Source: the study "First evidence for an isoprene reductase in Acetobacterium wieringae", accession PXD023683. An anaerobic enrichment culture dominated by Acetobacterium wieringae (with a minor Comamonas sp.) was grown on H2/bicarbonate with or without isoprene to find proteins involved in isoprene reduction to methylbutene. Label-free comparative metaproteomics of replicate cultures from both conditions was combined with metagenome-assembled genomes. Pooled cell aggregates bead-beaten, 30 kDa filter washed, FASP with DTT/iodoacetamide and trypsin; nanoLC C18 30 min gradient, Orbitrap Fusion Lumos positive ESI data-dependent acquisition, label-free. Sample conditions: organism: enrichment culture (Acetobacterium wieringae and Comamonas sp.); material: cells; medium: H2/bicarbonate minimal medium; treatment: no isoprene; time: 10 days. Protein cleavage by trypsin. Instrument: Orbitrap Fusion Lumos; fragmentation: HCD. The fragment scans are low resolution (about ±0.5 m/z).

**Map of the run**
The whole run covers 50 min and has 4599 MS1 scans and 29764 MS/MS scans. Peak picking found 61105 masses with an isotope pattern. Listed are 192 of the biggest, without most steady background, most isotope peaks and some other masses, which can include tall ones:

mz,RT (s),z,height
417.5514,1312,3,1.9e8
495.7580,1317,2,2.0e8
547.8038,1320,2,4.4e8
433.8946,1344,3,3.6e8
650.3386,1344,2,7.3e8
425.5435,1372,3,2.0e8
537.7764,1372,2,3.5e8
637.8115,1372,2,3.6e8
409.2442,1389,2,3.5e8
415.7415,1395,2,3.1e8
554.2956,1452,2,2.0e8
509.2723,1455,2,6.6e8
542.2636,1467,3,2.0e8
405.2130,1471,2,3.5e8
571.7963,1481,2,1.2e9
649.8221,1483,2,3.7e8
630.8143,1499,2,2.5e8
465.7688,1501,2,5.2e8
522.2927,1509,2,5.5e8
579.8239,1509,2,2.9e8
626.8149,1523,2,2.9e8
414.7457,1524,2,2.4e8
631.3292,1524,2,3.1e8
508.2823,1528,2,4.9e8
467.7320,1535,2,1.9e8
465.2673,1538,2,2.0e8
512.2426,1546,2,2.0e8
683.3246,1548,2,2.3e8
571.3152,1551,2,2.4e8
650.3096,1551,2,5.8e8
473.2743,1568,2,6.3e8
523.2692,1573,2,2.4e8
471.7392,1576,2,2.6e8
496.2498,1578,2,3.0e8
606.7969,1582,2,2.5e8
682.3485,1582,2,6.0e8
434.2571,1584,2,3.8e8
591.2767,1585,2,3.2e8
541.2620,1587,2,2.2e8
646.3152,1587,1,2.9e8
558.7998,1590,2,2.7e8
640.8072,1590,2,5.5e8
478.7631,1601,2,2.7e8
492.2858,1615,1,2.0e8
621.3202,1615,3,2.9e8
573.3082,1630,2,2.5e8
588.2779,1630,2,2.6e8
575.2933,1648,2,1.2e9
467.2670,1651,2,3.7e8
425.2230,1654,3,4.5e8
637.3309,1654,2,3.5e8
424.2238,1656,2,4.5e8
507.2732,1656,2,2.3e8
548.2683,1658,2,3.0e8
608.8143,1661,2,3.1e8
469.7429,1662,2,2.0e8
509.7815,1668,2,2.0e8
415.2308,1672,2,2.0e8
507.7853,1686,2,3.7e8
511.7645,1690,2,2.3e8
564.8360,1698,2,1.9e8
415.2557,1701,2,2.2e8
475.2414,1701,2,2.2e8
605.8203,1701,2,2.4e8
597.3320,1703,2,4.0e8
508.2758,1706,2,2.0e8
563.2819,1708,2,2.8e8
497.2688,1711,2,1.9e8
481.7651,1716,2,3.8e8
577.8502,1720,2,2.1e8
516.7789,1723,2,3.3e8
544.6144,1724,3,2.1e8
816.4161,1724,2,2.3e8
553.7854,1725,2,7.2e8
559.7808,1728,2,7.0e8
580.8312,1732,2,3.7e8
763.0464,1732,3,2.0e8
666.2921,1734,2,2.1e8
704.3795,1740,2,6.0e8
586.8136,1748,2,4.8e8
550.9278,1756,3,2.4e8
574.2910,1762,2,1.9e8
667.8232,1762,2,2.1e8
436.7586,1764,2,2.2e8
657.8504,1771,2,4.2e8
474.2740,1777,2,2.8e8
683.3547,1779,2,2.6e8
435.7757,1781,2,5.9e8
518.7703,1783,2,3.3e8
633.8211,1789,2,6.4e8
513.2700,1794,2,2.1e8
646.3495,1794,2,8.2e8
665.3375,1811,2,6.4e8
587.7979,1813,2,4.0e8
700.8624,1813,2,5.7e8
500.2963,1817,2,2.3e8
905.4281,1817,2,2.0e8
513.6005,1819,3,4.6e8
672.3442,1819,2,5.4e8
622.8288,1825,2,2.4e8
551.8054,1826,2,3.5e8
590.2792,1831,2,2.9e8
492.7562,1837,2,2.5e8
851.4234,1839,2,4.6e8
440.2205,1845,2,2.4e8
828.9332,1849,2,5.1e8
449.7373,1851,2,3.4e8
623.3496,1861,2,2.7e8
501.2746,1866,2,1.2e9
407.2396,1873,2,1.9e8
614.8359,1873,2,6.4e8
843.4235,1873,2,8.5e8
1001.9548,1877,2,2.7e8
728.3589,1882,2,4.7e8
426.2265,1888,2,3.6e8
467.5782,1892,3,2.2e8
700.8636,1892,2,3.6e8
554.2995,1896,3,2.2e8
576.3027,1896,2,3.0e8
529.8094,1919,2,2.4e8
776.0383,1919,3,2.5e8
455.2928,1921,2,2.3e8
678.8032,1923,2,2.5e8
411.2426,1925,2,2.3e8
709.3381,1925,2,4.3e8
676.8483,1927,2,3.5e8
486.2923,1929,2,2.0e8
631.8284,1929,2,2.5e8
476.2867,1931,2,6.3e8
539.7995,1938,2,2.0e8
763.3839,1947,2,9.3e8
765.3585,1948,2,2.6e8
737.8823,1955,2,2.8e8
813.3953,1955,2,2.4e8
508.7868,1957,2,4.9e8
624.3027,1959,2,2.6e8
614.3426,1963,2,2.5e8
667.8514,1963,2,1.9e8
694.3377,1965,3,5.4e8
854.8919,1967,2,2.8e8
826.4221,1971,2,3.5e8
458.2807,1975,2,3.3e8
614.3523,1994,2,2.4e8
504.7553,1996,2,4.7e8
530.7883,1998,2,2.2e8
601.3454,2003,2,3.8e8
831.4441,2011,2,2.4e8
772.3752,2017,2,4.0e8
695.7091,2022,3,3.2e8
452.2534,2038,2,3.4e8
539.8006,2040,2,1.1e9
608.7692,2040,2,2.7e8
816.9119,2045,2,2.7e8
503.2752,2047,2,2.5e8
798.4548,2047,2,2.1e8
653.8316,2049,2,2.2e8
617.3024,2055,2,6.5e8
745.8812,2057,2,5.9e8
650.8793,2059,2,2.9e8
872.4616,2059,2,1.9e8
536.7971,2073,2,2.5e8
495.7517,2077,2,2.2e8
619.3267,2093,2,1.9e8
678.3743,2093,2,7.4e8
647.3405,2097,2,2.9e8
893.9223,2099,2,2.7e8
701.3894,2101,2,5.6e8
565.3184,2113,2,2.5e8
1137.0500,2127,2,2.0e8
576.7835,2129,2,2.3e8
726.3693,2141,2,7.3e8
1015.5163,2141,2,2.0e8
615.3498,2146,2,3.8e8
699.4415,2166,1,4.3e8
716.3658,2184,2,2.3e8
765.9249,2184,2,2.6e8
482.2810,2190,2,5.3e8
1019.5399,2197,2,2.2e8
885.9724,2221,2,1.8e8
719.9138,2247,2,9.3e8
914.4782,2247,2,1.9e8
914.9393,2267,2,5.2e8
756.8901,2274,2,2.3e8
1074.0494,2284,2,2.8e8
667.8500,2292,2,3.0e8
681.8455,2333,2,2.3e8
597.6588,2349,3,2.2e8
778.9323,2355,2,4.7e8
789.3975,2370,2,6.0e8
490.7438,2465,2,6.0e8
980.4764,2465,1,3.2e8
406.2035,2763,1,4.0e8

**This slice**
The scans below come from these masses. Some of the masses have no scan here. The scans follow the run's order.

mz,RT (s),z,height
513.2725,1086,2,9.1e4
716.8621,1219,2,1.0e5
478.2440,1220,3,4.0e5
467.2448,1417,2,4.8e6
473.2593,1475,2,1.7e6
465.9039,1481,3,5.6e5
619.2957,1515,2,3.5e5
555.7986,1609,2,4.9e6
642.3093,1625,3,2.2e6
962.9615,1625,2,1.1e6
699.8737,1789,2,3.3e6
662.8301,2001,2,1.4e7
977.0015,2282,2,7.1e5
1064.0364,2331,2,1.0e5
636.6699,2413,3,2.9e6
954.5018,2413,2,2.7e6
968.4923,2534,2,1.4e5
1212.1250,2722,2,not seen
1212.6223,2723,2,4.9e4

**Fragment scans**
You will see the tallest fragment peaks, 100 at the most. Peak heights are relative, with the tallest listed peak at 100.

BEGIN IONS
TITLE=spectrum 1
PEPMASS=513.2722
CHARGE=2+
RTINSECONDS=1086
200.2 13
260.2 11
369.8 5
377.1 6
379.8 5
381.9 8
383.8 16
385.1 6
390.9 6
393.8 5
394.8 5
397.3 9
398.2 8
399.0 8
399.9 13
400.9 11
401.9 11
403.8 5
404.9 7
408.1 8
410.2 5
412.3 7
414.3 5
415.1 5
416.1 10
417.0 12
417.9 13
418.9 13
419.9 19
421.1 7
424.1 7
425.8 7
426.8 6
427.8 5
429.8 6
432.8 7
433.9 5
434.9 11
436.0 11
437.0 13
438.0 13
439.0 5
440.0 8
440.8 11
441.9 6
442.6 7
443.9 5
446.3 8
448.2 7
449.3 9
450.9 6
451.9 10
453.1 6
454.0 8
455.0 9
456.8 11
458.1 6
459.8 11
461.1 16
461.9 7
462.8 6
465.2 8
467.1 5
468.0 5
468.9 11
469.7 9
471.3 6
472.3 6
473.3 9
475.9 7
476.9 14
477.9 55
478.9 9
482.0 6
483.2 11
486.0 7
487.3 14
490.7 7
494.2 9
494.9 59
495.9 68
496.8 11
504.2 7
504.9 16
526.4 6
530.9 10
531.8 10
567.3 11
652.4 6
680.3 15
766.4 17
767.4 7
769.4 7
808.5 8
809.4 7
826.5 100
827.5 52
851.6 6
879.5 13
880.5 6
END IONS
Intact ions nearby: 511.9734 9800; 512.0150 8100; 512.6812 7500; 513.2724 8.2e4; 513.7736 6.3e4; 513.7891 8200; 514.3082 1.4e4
ID: AKGNEEHIK (0.99)
Annotation:
y2: 260.2
y3: 397.3
y4: 526.4
y6: 769.4
y7: 826.5
y8^2+: 477.9
b2: 200.2
b7: 766.4
b8: 879.5
y7-H2O: 808.5
a5: 472.3
b7 M+1: 767.4
y7 M+1: 827.5
b8 M+1: 880.5

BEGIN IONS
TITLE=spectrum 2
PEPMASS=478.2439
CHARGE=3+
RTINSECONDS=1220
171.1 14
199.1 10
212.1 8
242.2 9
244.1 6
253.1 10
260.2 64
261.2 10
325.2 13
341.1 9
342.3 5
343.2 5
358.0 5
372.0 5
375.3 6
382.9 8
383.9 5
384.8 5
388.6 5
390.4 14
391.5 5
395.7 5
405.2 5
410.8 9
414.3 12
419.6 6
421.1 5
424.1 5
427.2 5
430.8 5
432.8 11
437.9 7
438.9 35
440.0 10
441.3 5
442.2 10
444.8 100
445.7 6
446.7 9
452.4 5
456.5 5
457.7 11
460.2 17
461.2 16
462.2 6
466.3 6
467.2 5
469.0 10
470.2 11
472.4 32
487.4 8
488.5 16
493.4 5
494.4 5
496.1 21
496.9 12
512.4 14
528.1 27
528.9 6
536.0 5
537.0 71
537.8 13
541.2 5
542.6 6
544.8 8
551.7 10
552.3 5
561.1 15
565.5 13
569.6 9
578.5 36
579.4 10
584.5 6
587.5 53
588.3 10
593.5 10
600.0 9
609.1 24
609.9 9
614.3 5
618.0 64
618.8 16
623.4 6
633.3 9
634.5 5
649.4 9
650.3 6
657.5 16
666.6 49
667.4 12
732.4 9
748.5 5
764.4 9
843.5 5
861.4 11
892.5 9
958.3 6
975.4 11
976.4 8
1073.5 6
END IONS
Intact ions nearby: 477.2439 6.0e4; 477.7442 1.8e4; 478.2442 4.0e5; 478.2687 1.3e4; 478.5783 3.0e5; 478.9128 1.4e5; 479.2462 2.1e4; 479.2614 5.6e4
ID: TPNEVKDHHDIK (0.99)
Annotation:
y2: 260.2
y3: 375.3
y4: 512.4
y5: 649.4
y6: 764.4
y6^2+: 382.9
y7: 892.5
y7^2+: 446.7
y9^2+: 561.1
y10^2+: 618.0
y11^2+: 666.6
y11^3+: 444.8
b2: 199.1
b4: 442.2
b5: 541.2
b10^2+: 587.5
y2-H2O: 242.2
b10-H2O^2+: 578.5
a2: 171.1
precursor-H2O^3+: 472.4

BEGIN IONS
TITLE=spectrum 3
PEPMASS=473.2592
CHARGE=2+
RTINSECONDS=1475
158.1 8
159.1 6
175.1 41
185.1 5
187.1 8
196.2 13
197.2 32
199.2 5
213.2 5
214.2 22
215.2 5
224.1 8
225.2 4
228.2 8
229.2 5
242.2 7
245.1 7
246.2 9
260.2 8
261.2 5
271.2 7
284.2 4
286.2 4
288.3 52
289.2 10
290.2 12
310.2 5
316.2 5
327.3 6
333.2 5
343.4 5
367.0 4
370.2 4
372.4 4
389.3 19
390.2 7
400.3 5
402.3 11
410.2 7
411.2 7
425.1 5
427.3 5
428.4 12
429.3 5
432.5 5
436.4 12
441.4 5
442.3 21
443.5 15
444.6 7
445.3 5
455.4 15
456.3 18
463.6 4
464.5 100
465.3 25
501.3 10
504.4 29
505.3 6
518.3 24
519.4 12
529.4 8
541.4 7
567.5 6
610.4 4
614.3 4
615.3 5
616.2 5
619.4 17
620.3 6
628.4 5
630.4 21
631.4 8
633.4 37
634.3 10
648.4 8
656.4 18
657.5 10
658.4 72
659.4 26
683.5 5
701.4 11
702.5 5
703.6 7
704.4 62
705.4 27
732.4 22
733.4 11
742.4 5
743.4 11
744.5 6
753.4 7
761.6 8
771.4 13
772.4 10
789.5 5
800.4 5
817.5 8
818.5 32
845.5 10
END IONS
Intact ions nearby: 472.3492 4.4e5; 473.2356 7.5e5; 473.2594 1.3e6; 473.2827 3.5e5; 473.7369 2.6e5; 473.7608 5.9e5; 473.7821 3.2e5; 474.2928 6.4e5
ID: GRLDSELR (0.90)
Annotation:
y1: 175.1
y2: 288.3
y4: 504.4
y5: 619.4
y6: 732.4
b2: 214.2
b3: 327.3
b4: 442.3
b5: 529.4
b6: 658.4
b7: 771.4
y1-NH3: 158.1
y2-NH3: 271.2
y3-NH3: 400.3
b2-H2O: 196.2
b2-NH3: 197.2
b7-H2O: 753.4
a5: 501.3
a6: 630.4
a7: 743.4
precursor-H2O^2+: 464.5
y4 M+1: 505.3
y5 M+1: 620.3
b6 M+1: 659.4
y6 M+1: 733.4

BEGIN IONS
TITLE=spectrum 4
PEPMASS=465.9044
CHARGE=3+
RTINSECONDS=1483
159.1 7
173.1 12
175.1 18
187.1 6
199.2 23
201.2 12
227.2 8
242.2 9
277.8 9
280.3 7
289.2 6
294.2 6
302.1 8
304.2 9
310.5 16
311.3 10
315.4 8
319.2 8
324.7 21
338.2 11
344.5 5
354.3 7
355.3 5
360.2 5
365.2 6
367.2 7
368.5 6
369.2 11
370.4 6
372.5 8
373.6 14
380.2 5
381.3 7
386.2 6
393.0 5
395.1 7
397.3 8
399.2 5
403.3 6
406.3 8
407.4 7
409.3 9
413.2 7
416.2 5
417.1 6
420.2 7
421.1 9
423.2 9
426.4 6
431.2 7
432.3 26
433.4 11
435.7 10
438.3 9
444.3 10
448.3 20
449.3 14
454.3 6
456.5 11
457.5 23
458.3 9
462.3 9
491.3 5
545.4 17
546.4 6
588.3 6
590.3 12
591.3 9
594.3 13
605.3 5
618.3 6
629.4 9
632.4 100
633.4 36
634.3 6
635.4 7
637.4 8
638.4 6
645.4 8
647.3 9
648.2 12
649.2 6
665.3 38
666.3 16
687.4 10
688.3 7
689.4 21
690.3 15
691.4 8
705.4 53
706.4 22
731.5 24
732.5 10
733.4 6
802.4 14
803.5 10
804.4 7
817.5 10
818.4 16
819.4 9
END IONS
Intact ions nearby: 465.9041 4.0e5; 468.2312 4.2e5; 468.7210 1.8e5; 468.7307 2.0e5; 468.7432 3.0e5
ID: SSHGPQAVSLQER (0.99)
Annotation:
y2: 304.2
y3: 432.3
y4: 545.4
y5: 632.4
y6: 731.5
y7: 802.4
b4: 369.2
b6: 594.3
b7: 665.3
b3-H2O: 294.2
y1 or b2: 175.1
y4 M+1: 546.4
y5 M+1: 633.4
b7 M+1: 666.3
y6 M+1: 732.5

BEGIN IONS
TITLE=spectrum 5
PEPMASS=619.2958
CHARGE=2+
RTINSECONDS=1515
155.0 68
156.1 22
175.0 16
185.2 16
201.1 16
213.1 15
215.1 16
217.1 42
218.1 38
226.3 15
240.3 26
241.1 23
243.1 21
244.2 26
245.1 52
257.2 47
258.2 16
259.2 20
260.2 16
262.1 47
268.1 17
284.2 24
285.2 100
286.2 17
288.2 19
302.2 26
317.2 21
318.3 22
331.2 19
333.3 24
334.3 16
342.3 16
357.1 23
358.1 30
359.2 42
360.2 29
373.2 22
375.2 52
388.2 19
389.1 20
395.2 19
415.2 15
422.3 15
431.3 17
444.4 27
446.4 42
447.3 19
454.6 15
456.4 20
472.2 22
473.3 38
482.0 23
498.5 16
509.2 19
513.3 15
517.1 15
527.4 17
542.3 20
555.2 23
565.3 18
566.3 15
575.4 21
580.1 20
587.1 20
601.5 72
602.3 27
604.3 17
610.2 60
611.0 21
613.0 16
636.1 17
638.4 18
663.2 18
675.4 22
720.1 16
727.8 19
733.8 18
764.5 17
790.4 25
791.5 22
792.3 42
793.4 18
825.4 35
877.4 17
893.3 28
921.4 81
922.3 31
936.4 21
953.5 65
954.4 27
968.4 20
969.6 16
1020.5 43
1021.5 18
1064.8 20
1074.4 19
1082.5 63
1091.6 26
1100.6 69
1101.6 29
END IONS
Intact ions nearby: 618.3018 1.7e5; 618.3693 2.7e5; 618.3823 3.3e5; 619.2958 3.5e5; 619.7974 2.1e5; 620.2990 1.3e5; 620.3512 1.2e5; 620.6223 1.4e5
ID: HFQSYEEVAK (0.99)
Annotation:
y3: 317.2
y4: 446.4
y5: 575.4
y5^2+: 288.2
y7: 825.4
y8: 953.5
y9: 1100.6
b2: 285.2
b6: 792.3
b7: 921.4
b8: 1020.5
b9: 1091.6
b3-H2O: 395.2
a2: 257.2
a4: 472.2
precursor-H2O^2+: 610.2
b6 M+1: 793.4
b7 M+1: 922.3
y8 M+1: 954.4
b8 M+1: 1021.5
y9 M+1: 1101.6

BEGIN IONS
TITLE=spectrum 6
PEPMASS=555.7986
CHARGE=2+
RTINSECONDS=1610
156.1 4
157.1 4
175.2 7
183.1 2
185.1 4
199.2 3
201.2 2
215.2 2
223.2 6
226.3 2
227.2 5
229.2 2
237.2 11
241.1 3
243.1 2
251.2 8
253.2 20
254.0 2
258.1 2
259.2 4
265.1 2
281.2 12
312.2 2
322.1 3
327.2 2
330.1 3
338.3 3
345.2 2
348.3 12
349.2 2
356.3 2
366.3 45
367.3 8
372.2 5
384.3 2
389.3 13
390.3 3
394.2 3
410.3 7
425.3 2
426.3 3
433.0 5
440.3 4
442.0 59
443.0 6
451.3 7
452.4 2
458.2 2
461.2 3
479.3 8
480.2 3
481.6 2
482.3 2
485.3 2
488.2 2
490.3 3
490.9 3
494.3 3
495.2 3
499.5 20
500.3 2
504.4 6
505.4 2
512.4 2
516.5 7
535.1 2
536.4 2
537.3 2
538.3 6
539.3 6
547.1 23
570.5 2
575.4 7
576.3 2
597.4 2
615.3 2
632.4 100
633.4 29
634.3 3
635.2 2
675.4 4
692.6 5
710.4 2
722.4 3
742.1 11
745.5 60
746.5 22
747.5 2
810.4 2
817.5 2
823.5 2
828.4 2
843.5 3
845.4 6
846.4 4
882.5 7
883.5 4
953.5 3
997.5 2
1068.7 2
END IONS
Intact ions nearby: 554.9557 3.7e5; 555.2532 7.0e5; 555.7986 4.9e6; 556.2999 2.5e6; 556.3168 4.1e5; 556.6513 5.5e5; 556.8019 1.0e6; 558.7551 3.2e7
ID: LDHLGADTIR (0.99)
Annotation:
y1: 175.2
y3: 389.3
y4: 504.4
y5: 575.4
y6: 632.4
y7: 745.5
y8: 882.5
y8^2+: 442.0
y9: 997.5
y9^2+: 499.5
b3: 366.3
b4: 479.3
b5: 536.4
b7: 722.4
b8: 823.5
y6-NH3: 615.3
b3-H2O: 348.3
b4-H2O: 461.2
a2: 201.2
a3: 338.3
a4: 451.3
precursor-H2O^2+: 547.1
b3 M+1: 367.3
y3 M+1: 390.3
b4 M+1: 480.2
y4 M+1: 505.4
y5 M+1: 576.3
y6 M+1: 633.4
y7 M+1: 746.5
y8 M+1: 883.5

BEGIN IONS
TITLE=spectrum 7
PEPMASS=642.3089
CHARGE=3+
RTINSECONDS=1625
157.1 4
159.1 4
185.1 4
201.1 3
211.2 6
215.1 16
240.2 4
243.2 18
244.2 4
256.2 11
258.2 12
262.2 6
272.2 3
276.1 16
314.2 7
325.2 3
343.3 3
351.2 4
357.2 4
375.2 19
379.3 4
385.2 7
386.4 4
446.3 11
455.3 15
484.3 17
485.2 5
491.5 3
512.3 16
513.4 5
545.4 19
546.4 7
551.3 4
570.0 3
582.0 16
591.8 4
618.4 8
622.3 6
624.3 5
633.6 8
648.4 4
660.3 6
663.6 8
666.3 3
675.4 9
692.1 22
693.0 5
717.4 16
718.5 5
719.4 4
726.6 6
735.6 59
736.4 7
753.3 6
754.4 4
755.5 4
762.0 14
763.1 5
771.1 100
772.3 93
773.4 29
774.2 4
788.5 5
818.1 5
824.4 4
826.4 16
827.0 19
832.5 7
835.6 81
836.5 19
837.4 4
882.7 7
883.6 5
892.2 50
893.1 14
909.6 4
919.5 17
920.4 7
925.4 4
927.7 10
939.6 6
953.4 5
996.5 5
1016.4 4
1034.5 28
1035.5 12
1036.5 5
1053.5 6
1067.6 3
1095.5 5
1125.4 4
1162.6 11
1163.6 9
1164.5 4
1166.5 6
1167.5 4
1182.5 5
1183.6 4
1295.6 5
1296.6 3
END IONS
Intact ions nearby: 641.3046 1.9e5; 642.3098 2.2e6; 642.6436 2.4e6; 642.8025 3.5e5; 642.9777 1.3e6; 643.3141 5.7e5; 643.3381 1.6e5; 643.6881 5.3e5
ID: AALEASGYKDSDGDGIVEK (0.99)
Annotation:
y2: 276.1
y3: 375.2
y5: 545.4
y6: 660.3
y7: 717.4
y8: 832.5
y9: 919.5
y10: 1034.5
y11: 1162.6
y11^2+: 582.0
y12^2+: 663.6
y13^2+: 692.1
y14^2+: 735.6
y15^2+: 771.1
y16^2+: 835.6
y17^2+: 892.2
y18^2+: 927.7
b3: 256.2
b4: 385.2
b9^2+: 446.3
y2-H2O: 258.2
y15-H2O^2+: 762.0
y16-H2O^2+: 826.4
y5 M+1: 546.4
y7 M+1: 718.5
y9 M+1: 920.4
y10 M+1: 1035.5
y11 M+1: 1163.6

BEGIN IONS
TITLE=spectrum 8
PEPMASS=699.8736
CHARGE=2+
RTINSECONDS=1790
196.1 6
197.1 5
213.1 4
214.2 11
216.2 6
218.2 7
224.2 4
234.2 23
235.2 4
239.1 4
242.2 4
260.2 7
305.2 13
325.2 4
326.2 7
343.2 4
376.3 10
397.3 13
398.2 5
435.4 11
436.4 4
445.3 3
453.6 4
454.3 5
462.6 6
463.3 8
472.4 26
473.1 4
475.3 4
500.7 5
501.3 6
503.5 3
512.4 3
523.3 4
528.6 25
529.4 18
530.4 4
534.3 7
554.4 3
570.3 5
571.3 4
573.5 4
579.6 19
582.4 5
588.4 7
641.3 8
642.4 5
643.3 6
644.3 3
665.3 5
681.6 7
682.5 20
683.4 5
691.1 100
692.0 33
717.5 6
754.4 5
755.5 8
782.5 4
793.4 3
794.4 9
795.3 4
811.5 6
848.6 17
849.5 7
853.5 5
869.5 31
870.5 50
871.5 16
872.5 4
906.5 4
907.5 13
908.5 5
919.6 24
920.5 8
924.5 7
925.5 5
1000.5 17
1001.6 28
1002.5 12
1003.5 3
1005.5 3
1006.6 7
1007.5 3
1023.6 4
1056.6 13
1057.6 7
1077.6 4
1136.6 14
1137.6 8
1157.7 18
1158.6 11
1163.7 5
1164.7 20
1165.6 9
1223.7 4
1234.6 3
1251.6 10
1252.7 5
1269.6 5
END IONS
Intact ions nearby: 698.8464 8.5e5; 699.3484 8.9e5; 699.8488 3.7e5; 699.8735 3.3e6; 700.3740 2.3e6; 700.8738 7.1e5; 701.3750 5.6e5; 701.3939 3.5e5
ID: QITHAMELVASAK (0.99)
Annotation:
y2: 218.2
y3: 305.2
y4: 376.3
y5: 475.3
y6: 588.4
y7: 717.5
y8: 848.6
y9: 919.6
y10: 1056.6
y11: 1157.7
y11^2+: 579.6
b2: 242.2
b3: 343.2
b6: 682.5
b7: 811.5
b8: 924.5
b9: 1023.6
b2-H2O: 224.2
b3-H2O: 325.2
b3-NH3: 326.2
b4-NH3: 463.3
b5-NH3: 534.3
b6-NH3: 665.3
b7-H2O: 793.4
b7-NH3: 794.4
b8-H2O: 906.5
b8-NH3: 907.5
b9-H2O: 1005.5
b9-NH3: 1006.6
b10-NH3: 1077.6
b11-H2O: 1163.7
b11-NH3: 1164.7
b12-H2O: 1234.6
a2: 214.2
a5: 523.3
precursor-H2O^2+: 691.1
b6 M+1: 683.4
b7-NH3 M+1: 795.3
y8 M+1: 849.5
b8-NH3 M+1: 908.5
y9 M+1: 920.5
b9-NH3 M+1: 1007.5
y10 M+1: 1057.6
y11 M+1: 1158.6
b11-NH3 M+1: 1165.6

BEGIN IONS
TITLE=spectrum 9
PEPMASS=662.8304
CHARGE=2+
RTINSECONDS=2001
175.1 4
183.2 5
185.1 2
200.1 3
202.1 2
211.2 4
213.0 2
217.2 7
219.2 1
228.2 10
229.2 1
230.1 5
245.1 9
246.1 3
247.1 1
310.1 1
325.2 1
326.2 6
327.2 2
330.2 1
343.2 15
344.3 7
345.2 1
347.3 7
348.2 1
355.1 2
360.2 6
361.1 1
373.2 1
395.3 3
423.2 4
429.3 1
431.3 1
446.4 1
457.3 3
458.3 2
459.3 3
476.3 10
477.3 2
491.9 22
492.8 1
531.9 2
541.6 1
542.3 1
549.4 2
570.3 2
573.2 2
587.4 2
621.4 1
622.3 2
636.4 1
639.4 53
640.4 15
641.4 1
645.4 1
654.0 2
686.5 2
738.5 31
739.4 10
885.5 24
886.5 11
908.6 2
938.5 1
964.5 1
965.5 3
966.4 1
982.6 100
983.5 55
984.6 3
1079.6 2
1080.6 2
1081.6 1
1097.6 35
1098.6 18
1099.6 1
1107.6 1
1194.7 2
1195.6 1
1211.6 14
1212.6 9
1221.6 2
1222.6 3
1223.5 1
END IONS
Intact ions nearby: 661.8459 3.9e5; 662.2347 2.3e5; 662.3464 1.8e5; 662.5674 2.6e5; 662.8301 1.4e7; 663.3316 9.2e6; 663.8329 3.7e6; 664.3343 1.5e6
ID: INDPFVYETAR (0.99)
Annotation:
y1: 175.1
y3: 347.3
y4: 476.3
y5: 639.4
y6: 738.5
y7: 885.5
y8: 982.6
y8^2+: 491.9
y9: 1097.6
y10: 1211.6
b2: 228.2
b3: 343.2
y4-NH3: 459.3
y5-NH3: 622.3
y8-NH3: 965.5
b2-NH3: 211.2
b3-NH3: 326.2
b4-NH3: 423.2
a2: 200.1
y4 M+1: 477.3
y5 M+1: 640.4
y6 M+1: 739.4
y7 M+1: 886.5
y8-NH3 M+1: 966.4
y8 M+1: 983.5
y9 M+1: 1098.6
y10 M+1: 1212.6

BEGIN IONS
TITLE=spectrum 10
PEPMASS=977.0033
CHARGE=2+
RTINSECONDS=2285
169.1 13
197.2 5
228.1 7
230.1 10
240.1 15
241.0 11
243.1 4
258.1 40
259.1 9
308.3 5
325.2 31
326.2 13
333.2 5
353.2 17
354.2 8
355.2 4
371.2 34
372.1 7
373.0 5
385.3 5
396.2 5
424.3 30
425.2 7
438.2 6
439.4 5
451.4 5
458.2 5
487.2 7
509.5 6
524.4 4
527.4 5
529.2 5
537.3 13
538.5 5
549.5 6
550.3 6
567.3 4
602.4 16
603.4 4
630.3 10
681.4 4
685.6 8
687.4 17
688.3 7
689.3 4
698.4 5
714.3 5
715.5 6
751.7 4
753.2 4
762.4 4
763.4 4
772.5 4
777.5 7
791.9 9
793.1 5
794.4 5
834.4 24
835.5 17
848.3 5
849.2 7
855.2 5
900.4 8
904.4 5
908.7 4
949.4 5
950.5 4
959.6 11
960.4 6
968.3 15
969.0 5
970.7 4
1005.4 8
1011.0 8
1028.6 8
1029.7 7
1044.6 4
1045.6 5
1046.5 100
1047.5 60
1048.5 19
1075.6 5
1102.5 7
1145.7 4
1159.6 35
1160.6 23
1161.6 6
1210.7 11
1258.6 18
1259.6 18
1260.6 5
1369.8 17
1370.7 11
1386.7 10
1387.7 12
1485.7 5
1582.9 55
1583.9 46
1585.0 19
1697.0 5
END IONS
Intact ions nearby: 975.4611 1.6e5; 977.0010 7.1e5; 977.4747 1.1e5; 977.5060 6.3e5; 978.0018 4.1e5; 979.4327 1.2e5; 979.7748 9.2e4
ID: QEIPVQVLPDFGPAEGEK (0.99)
Annotation:
y3: 333.2
y6: 630.3
y7: 687.4
y8: 834.4
y9: 949.4
y10: 1046.5
y11: 1159.6
y12: 1258.6
y13: 1386.7
y14: 1485.7
y15: 1582.9
y15^2+: 791.9
b2: 258.1
b3: 371.2
b5: 567.3
b7: 794.4
y10-H2O: 1028.6
b2-H2O: 240.1
b3-H2O: 353.2
b4-NH3: 451.4
b5-H2O: 549.5
b7-NH3: 777.5
b10-NH3: 1102.5
a2: 230.1
precursor-H2O^2+: 968.3
b3 M+1: 372.1
y7 M+1: 688.3
y10 M+1: 1047.5
y11 M+1: 1160.6
y15 M+1: 1583.9

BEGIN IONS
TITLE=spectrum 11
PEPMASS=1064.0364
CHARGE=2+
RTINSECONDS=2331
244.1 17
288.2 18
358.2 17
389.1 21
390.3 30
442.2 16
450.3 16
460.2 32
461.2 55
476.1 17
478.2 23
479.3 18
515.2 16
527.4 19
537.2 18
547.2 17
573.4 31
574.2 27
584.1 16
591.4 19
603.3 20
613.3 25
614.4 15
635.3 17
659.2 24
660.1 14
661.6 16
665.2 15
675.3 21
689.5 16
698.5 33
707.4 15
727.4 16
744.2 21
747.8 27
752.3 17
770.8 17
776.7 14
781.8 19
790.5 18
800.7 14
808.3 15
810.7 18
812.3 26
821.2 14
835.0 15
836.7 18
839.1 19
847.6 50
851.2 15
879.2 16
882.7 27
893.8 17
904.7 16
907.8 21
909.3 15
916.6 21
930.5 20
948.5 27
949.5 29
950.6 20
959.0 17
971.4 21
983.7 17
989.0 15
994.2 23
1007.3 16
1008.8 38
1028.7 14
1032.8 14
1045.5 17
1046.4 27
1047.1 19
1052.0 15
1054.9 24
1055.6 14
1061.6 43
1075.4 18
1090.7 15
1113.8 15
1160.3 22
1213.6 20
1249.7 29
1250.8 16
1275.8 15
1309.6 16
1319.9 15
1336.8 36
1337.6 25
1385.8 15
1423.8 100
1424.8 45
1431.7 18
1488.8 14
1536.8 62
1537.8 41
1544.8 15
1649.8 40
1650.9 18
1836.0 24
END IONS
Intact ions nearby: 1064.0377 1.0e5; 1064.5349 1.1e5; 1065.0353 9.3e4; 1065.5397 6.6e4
ID: QYDAIISSTSITPERLEGF (0.99)
Annotation:
y7: 847.6
y8: 948.5
y9: 1061.6
y11: 1249.7
y12: 1336.8
y13: 1423.8
y14: 1536.8
y15: 1649.8
y17: 1836.0
b4: 478.2
b5: 591.4
y5-H2O: 603.3
y8-H2O: 930.5
b3-H2O: 389.1
b3-NH3: 390.3
b4-H2O: 460.2
b4-NH3: 461.2
b5-H2O: 573.4
b14-H2O: 1488.8
a4: 450.3
y11 M+1: 1250.8
y12 M+1: 1337.6
y13 M+1: 1424.8
y14 M+1: 1537.8
y15 M+1: 1650.9

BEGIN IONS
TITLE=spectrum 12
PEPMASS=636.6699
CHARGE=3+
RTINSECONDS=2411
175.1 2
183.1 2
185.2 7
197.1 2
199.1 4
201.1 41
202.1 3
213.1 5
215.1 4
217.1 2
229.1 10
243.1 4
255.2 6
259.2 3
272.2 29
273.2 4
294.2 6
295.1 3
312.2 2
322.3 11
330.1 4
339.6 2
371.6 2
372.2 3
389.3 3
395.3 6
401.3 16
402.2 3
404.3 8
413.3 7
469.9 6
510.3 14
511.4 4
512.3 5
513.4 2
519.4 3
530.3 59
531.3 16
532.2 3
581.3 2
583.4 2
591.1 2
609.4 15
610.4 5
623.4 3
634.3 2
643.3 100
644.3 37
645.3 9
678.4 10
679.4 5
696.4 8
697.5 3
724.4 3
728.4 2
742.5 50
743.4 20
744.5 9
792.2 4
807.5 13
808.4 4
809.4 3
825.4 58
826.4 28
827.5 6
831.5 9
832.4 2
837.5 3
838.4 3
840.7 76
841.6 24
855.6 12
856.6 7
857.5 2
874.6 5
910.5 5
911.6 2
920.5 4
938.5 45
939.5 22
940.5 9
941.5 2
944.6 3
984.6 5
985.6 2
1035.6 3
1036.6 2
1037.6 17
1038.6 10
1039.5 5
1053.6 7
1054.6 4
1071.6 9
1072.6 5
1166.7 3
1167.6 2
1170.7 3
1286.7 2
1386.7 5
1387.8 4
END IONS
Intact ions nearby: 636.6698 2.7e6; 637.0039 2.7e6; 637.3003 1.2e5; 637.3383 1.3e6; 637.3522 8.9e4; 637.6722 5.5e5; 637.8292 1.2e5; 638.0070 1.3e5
ID: DIPPVTDVSELVIEEPR (0.99)
Annotation:
y1: 175.1
y2: 272.2
y3: 401.3
y4: 530.3
y5: 643.3
y5^2+: 322.3
y6: 742.5
y7: 855.6
y8: 984.6
y9: 1071.6
y10: 1170.7
y12: 1386.7
y15^2+: 840.7
b2: 229.1
b6: 623.4
b10: 1053.6
b11: 1166.7
y2-NH3: 255.2
y4-H2O: 512.3
y6-H2O: 724.4
y15-H2O^2+: 831.5
a2: 201.1
y3 M+1: 402.2
y4-H2O M+1: 513.4
y4 M+1: 531.3
y5 M+1: 644.3
y7 M+1: 856.6
y8 M+1: 985.6
b10 M+1: 1054.6
y9 M+1: 1072.6
b11 M+1: 1167.6
y12 M+1: 1387.8

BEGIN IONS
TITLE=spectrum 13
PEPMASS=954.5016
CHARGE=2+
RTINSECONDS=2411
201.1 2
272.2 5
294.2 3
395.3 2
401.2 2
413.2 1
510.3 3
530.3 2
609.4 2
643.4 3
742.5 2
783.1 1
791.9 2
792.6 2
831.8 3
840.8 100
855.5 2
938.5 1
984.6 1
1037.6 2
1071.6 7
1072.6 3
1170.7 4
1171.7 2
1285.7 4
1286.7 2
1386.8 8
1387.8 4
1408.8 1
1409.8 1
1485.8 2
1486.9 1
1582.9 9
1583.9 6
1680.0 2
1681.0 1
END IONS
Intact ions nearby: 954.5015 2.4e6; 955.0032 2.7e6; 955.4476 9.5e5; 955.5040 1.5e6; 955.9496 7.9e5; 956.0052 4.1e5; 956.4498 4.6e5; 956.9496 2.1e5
Same neutral mass as scan 12, at another charge and at about the same time. The peaks in common include that scan's y4, y5, y6, y7, y9, y10, y12 and y15^2+.
ID: DIPPVTDVSELVIEEPR (0.99)
Annotation:
y2: 272.2
y3: 401.2
y4: 530.3
y5: 643.4
y6: 742.5
y7: 855.5
y9: 1071.6
y10: 1170.7
y11: 1285.7
y12: 1386.8
y13: 1485.8
y14: 1582.9
y14^2+: 791.9
y15^2+: 840.8
y15-H2O^2+: 831.8
a2: 201.1
y9 M+1: 1072.6
y10 M+1: 1171.7
y11 M+1: 1286.7
y12 M+1: 1387.8
y13 M+1: 1486.9
y14 M+1: 1583.9

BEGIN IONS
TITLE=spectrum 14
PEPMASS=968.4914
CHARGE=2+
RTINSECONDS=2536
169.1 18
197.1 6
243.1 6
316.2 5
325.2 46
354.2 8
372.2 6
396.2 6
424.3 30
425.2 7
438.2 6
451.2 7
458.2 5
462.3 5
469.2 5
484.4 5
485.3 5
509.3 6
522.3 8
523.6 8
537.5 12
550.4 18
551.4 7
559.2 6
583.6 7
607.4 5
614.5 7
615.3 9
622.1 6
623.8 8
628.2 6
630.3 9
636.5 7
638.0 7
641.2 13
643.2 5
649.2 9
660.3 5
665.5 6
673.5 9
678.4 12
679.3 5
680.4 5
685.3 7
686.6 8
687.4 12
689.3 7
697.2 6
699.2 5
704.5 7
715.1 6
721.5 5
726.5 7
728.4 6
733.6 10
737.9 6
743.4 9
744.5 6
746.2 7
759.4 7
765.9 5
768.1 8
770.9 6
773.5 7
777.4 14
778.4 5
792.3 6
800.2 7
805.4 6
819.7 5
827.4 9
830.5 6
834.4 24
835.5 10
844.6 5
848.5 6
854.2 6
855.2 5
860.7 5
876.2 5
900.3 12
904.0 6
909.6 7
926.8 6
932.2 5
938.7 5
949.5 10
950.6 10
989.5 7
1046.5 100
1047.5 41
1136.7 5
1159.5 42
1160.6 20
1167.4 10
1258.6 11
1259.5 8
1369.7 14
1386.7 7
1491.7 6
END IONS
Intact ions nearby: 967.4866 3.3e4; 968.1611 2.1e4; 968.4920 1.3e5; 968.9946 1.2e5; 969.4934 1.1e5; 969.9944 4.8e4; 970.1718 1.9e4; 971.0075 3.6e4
Against scan 10, the neutral mass is about 17.02 Da lighter. Recurring here: scan 10's y6, y7, y8, y9, y10, y11 and y12. Moved by the same mass: that scan's b3 to 354.2, b5 to 550.4, b7 to 777.4.
ID: (-17.03)-QEIPVQVLPDFGPAEGEK (0.99)
Annotation:
y4: 462.3
y6: 630.3
y7: 687.4
y8: 834.4
y9: 949.5
y10: 1046.5
y11: 1159.5
y12: 1258.6
y14^2+: 743.4
y16^2+: 848.5
b3: 354.2
b4: 451.2
b5: 550.4
b6: 678.4
b7: 777.4
y3-NH3: 316.2
y13-NH3: 1369.7
b6-H2O: 660.3
b7-H2O: 759.4
a5: 522.3
b5 M+1: 551.4
b6 M+1: 679.3
b7 M+1: 778.4
y8 M+1: 835.5
y10 M+1: 1047.5
y11 M+1: 1160.6
y12 M+1: 1259.5

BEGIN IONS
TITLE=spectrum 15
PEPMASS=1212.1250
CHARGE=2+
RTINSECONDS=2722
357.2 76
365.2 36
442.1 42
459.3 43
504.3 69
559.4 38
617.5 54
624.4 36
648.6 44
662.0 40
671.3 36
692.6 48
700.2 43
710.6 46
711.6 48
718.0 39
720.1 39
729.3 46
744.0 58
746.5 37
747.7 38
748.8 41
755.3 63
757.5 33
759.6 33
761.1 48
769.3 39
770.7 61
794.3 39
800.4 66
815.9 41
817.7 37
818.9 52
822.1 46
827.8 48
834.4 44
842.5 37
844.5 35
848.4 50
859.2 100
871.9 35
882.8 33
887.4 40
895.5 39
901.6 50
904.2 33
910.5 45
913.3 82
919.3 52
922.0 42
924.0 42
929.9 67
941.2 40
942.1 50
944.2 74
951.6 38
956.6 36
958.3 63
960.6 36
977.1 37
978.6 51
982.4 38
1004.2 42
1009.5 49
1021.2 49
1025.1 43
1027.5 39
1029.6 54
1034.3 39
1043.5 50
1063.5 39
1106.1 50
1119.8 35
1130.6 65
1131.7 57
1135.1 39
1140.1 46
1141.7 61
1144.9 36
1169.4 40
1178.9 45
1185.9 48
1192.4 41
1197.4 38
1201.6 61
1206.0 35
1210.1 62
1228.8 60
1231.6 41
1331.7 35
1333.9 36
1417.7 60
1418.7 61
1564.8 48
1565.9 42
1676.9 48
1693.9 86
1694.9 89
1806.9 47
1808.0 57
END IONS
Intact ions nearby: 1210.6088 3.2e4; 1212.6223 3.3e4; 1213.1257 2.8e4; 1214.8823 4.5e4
ID: IAGDIFIEFSEATGLDNAAEIVK (0.85)
Annotation:
y5: 559.4
y10: 1029.6
y11: 1130.6
y12: 1201.6
y14: 1417.7
y15: 1564.8
y16: 1693.9
y17: 1806.9
y17^2+: 904.2
y19^2+: 1034.3
b4: 357.2
b6: 617.5
y11 M+1: 1131.7
y14 M+1: 1418.7
y15 M+1: 1565.9
y16 M+1: 1694.9
y17 M+1: 1808.0

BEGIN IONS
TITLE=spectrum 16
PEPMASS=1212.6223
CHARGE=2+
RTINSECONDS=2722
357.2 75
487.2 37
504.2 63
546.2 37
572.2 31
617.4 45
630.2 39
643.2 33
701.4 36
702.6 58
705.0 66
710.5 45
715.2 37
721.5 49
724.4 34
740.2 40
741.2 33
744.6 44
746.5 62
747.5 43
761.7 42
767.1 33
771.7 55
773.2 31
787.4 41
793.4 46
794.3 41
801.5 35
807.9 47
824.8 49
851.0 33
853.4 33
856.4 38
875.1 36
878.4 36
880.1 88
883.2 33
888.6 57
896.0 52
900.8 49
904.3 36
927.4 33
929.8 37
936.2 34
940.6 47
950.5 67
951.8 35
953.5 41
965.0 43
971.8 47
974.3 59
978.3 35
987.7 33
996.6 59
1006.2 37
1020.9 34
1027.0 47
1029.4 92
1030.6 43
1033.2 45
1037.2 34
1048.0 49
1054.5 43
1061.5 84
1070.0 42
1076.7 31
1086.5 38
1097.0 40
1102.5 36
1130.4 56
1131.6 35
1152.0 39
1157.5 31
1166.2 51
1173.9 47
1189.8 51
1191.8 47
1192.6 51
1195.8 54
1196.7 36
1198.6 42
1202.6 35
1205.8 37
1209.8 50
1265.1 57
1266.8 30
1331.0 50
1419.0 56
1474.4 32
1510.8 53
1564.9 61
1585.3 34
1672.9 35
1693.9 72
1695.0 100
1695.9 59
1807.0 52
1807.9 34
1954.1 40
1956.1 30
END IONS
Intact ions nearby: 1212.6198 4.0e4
ID: IAGDIFIEFSEATGLDNAAEIVK via the M+1 peak (0.65)
Annotation:
y15: 1564.9
y16: 1693.9
y17: 1807.0
y18: 1954.1
b4: 357.2
b6: 617.4
y17 M+1: 1807.9

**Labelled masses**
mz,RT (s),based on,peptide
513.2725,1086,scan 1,AKGNEEHIK
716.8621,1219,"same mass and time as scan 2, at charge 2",TPNEVKDHHDIK
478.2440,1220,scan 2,TPNEVKDHHDIK
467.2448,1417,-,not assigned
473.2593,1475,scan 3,GRLDSELR
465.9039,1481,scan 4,SSHGPQAVSLQER
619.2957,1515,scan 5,HFQSYEEVAK
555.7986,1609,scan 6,LDHLGADTIR
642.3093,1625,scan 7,AALEASGYKDSDGDGIVEK
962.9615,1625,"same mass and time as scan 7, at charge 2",AALEASGYKDSDGDGIVEK
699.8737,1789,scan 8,QITHAMELVASAK
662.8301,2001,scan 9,INDPFVYETAR
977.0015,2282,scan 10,QEIPVQVLPDFGPAEGEK
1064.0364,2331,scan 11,QYDAIISSTSITPERLEGF
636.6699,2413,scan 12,DIPPVTDVSELVIEEPR
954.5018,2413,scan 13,DIPPVTDVSELVIEEPR
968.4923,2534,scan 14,(-17.03)-QEIPVQVLPDFGPAEGEK
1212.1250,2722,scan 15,IAGDIFIEFSEATGLDNAAEIVK
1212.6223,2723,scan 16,IAGDIFIEFSEATGLDNAAEIVK via the M+1 peak (uncertain)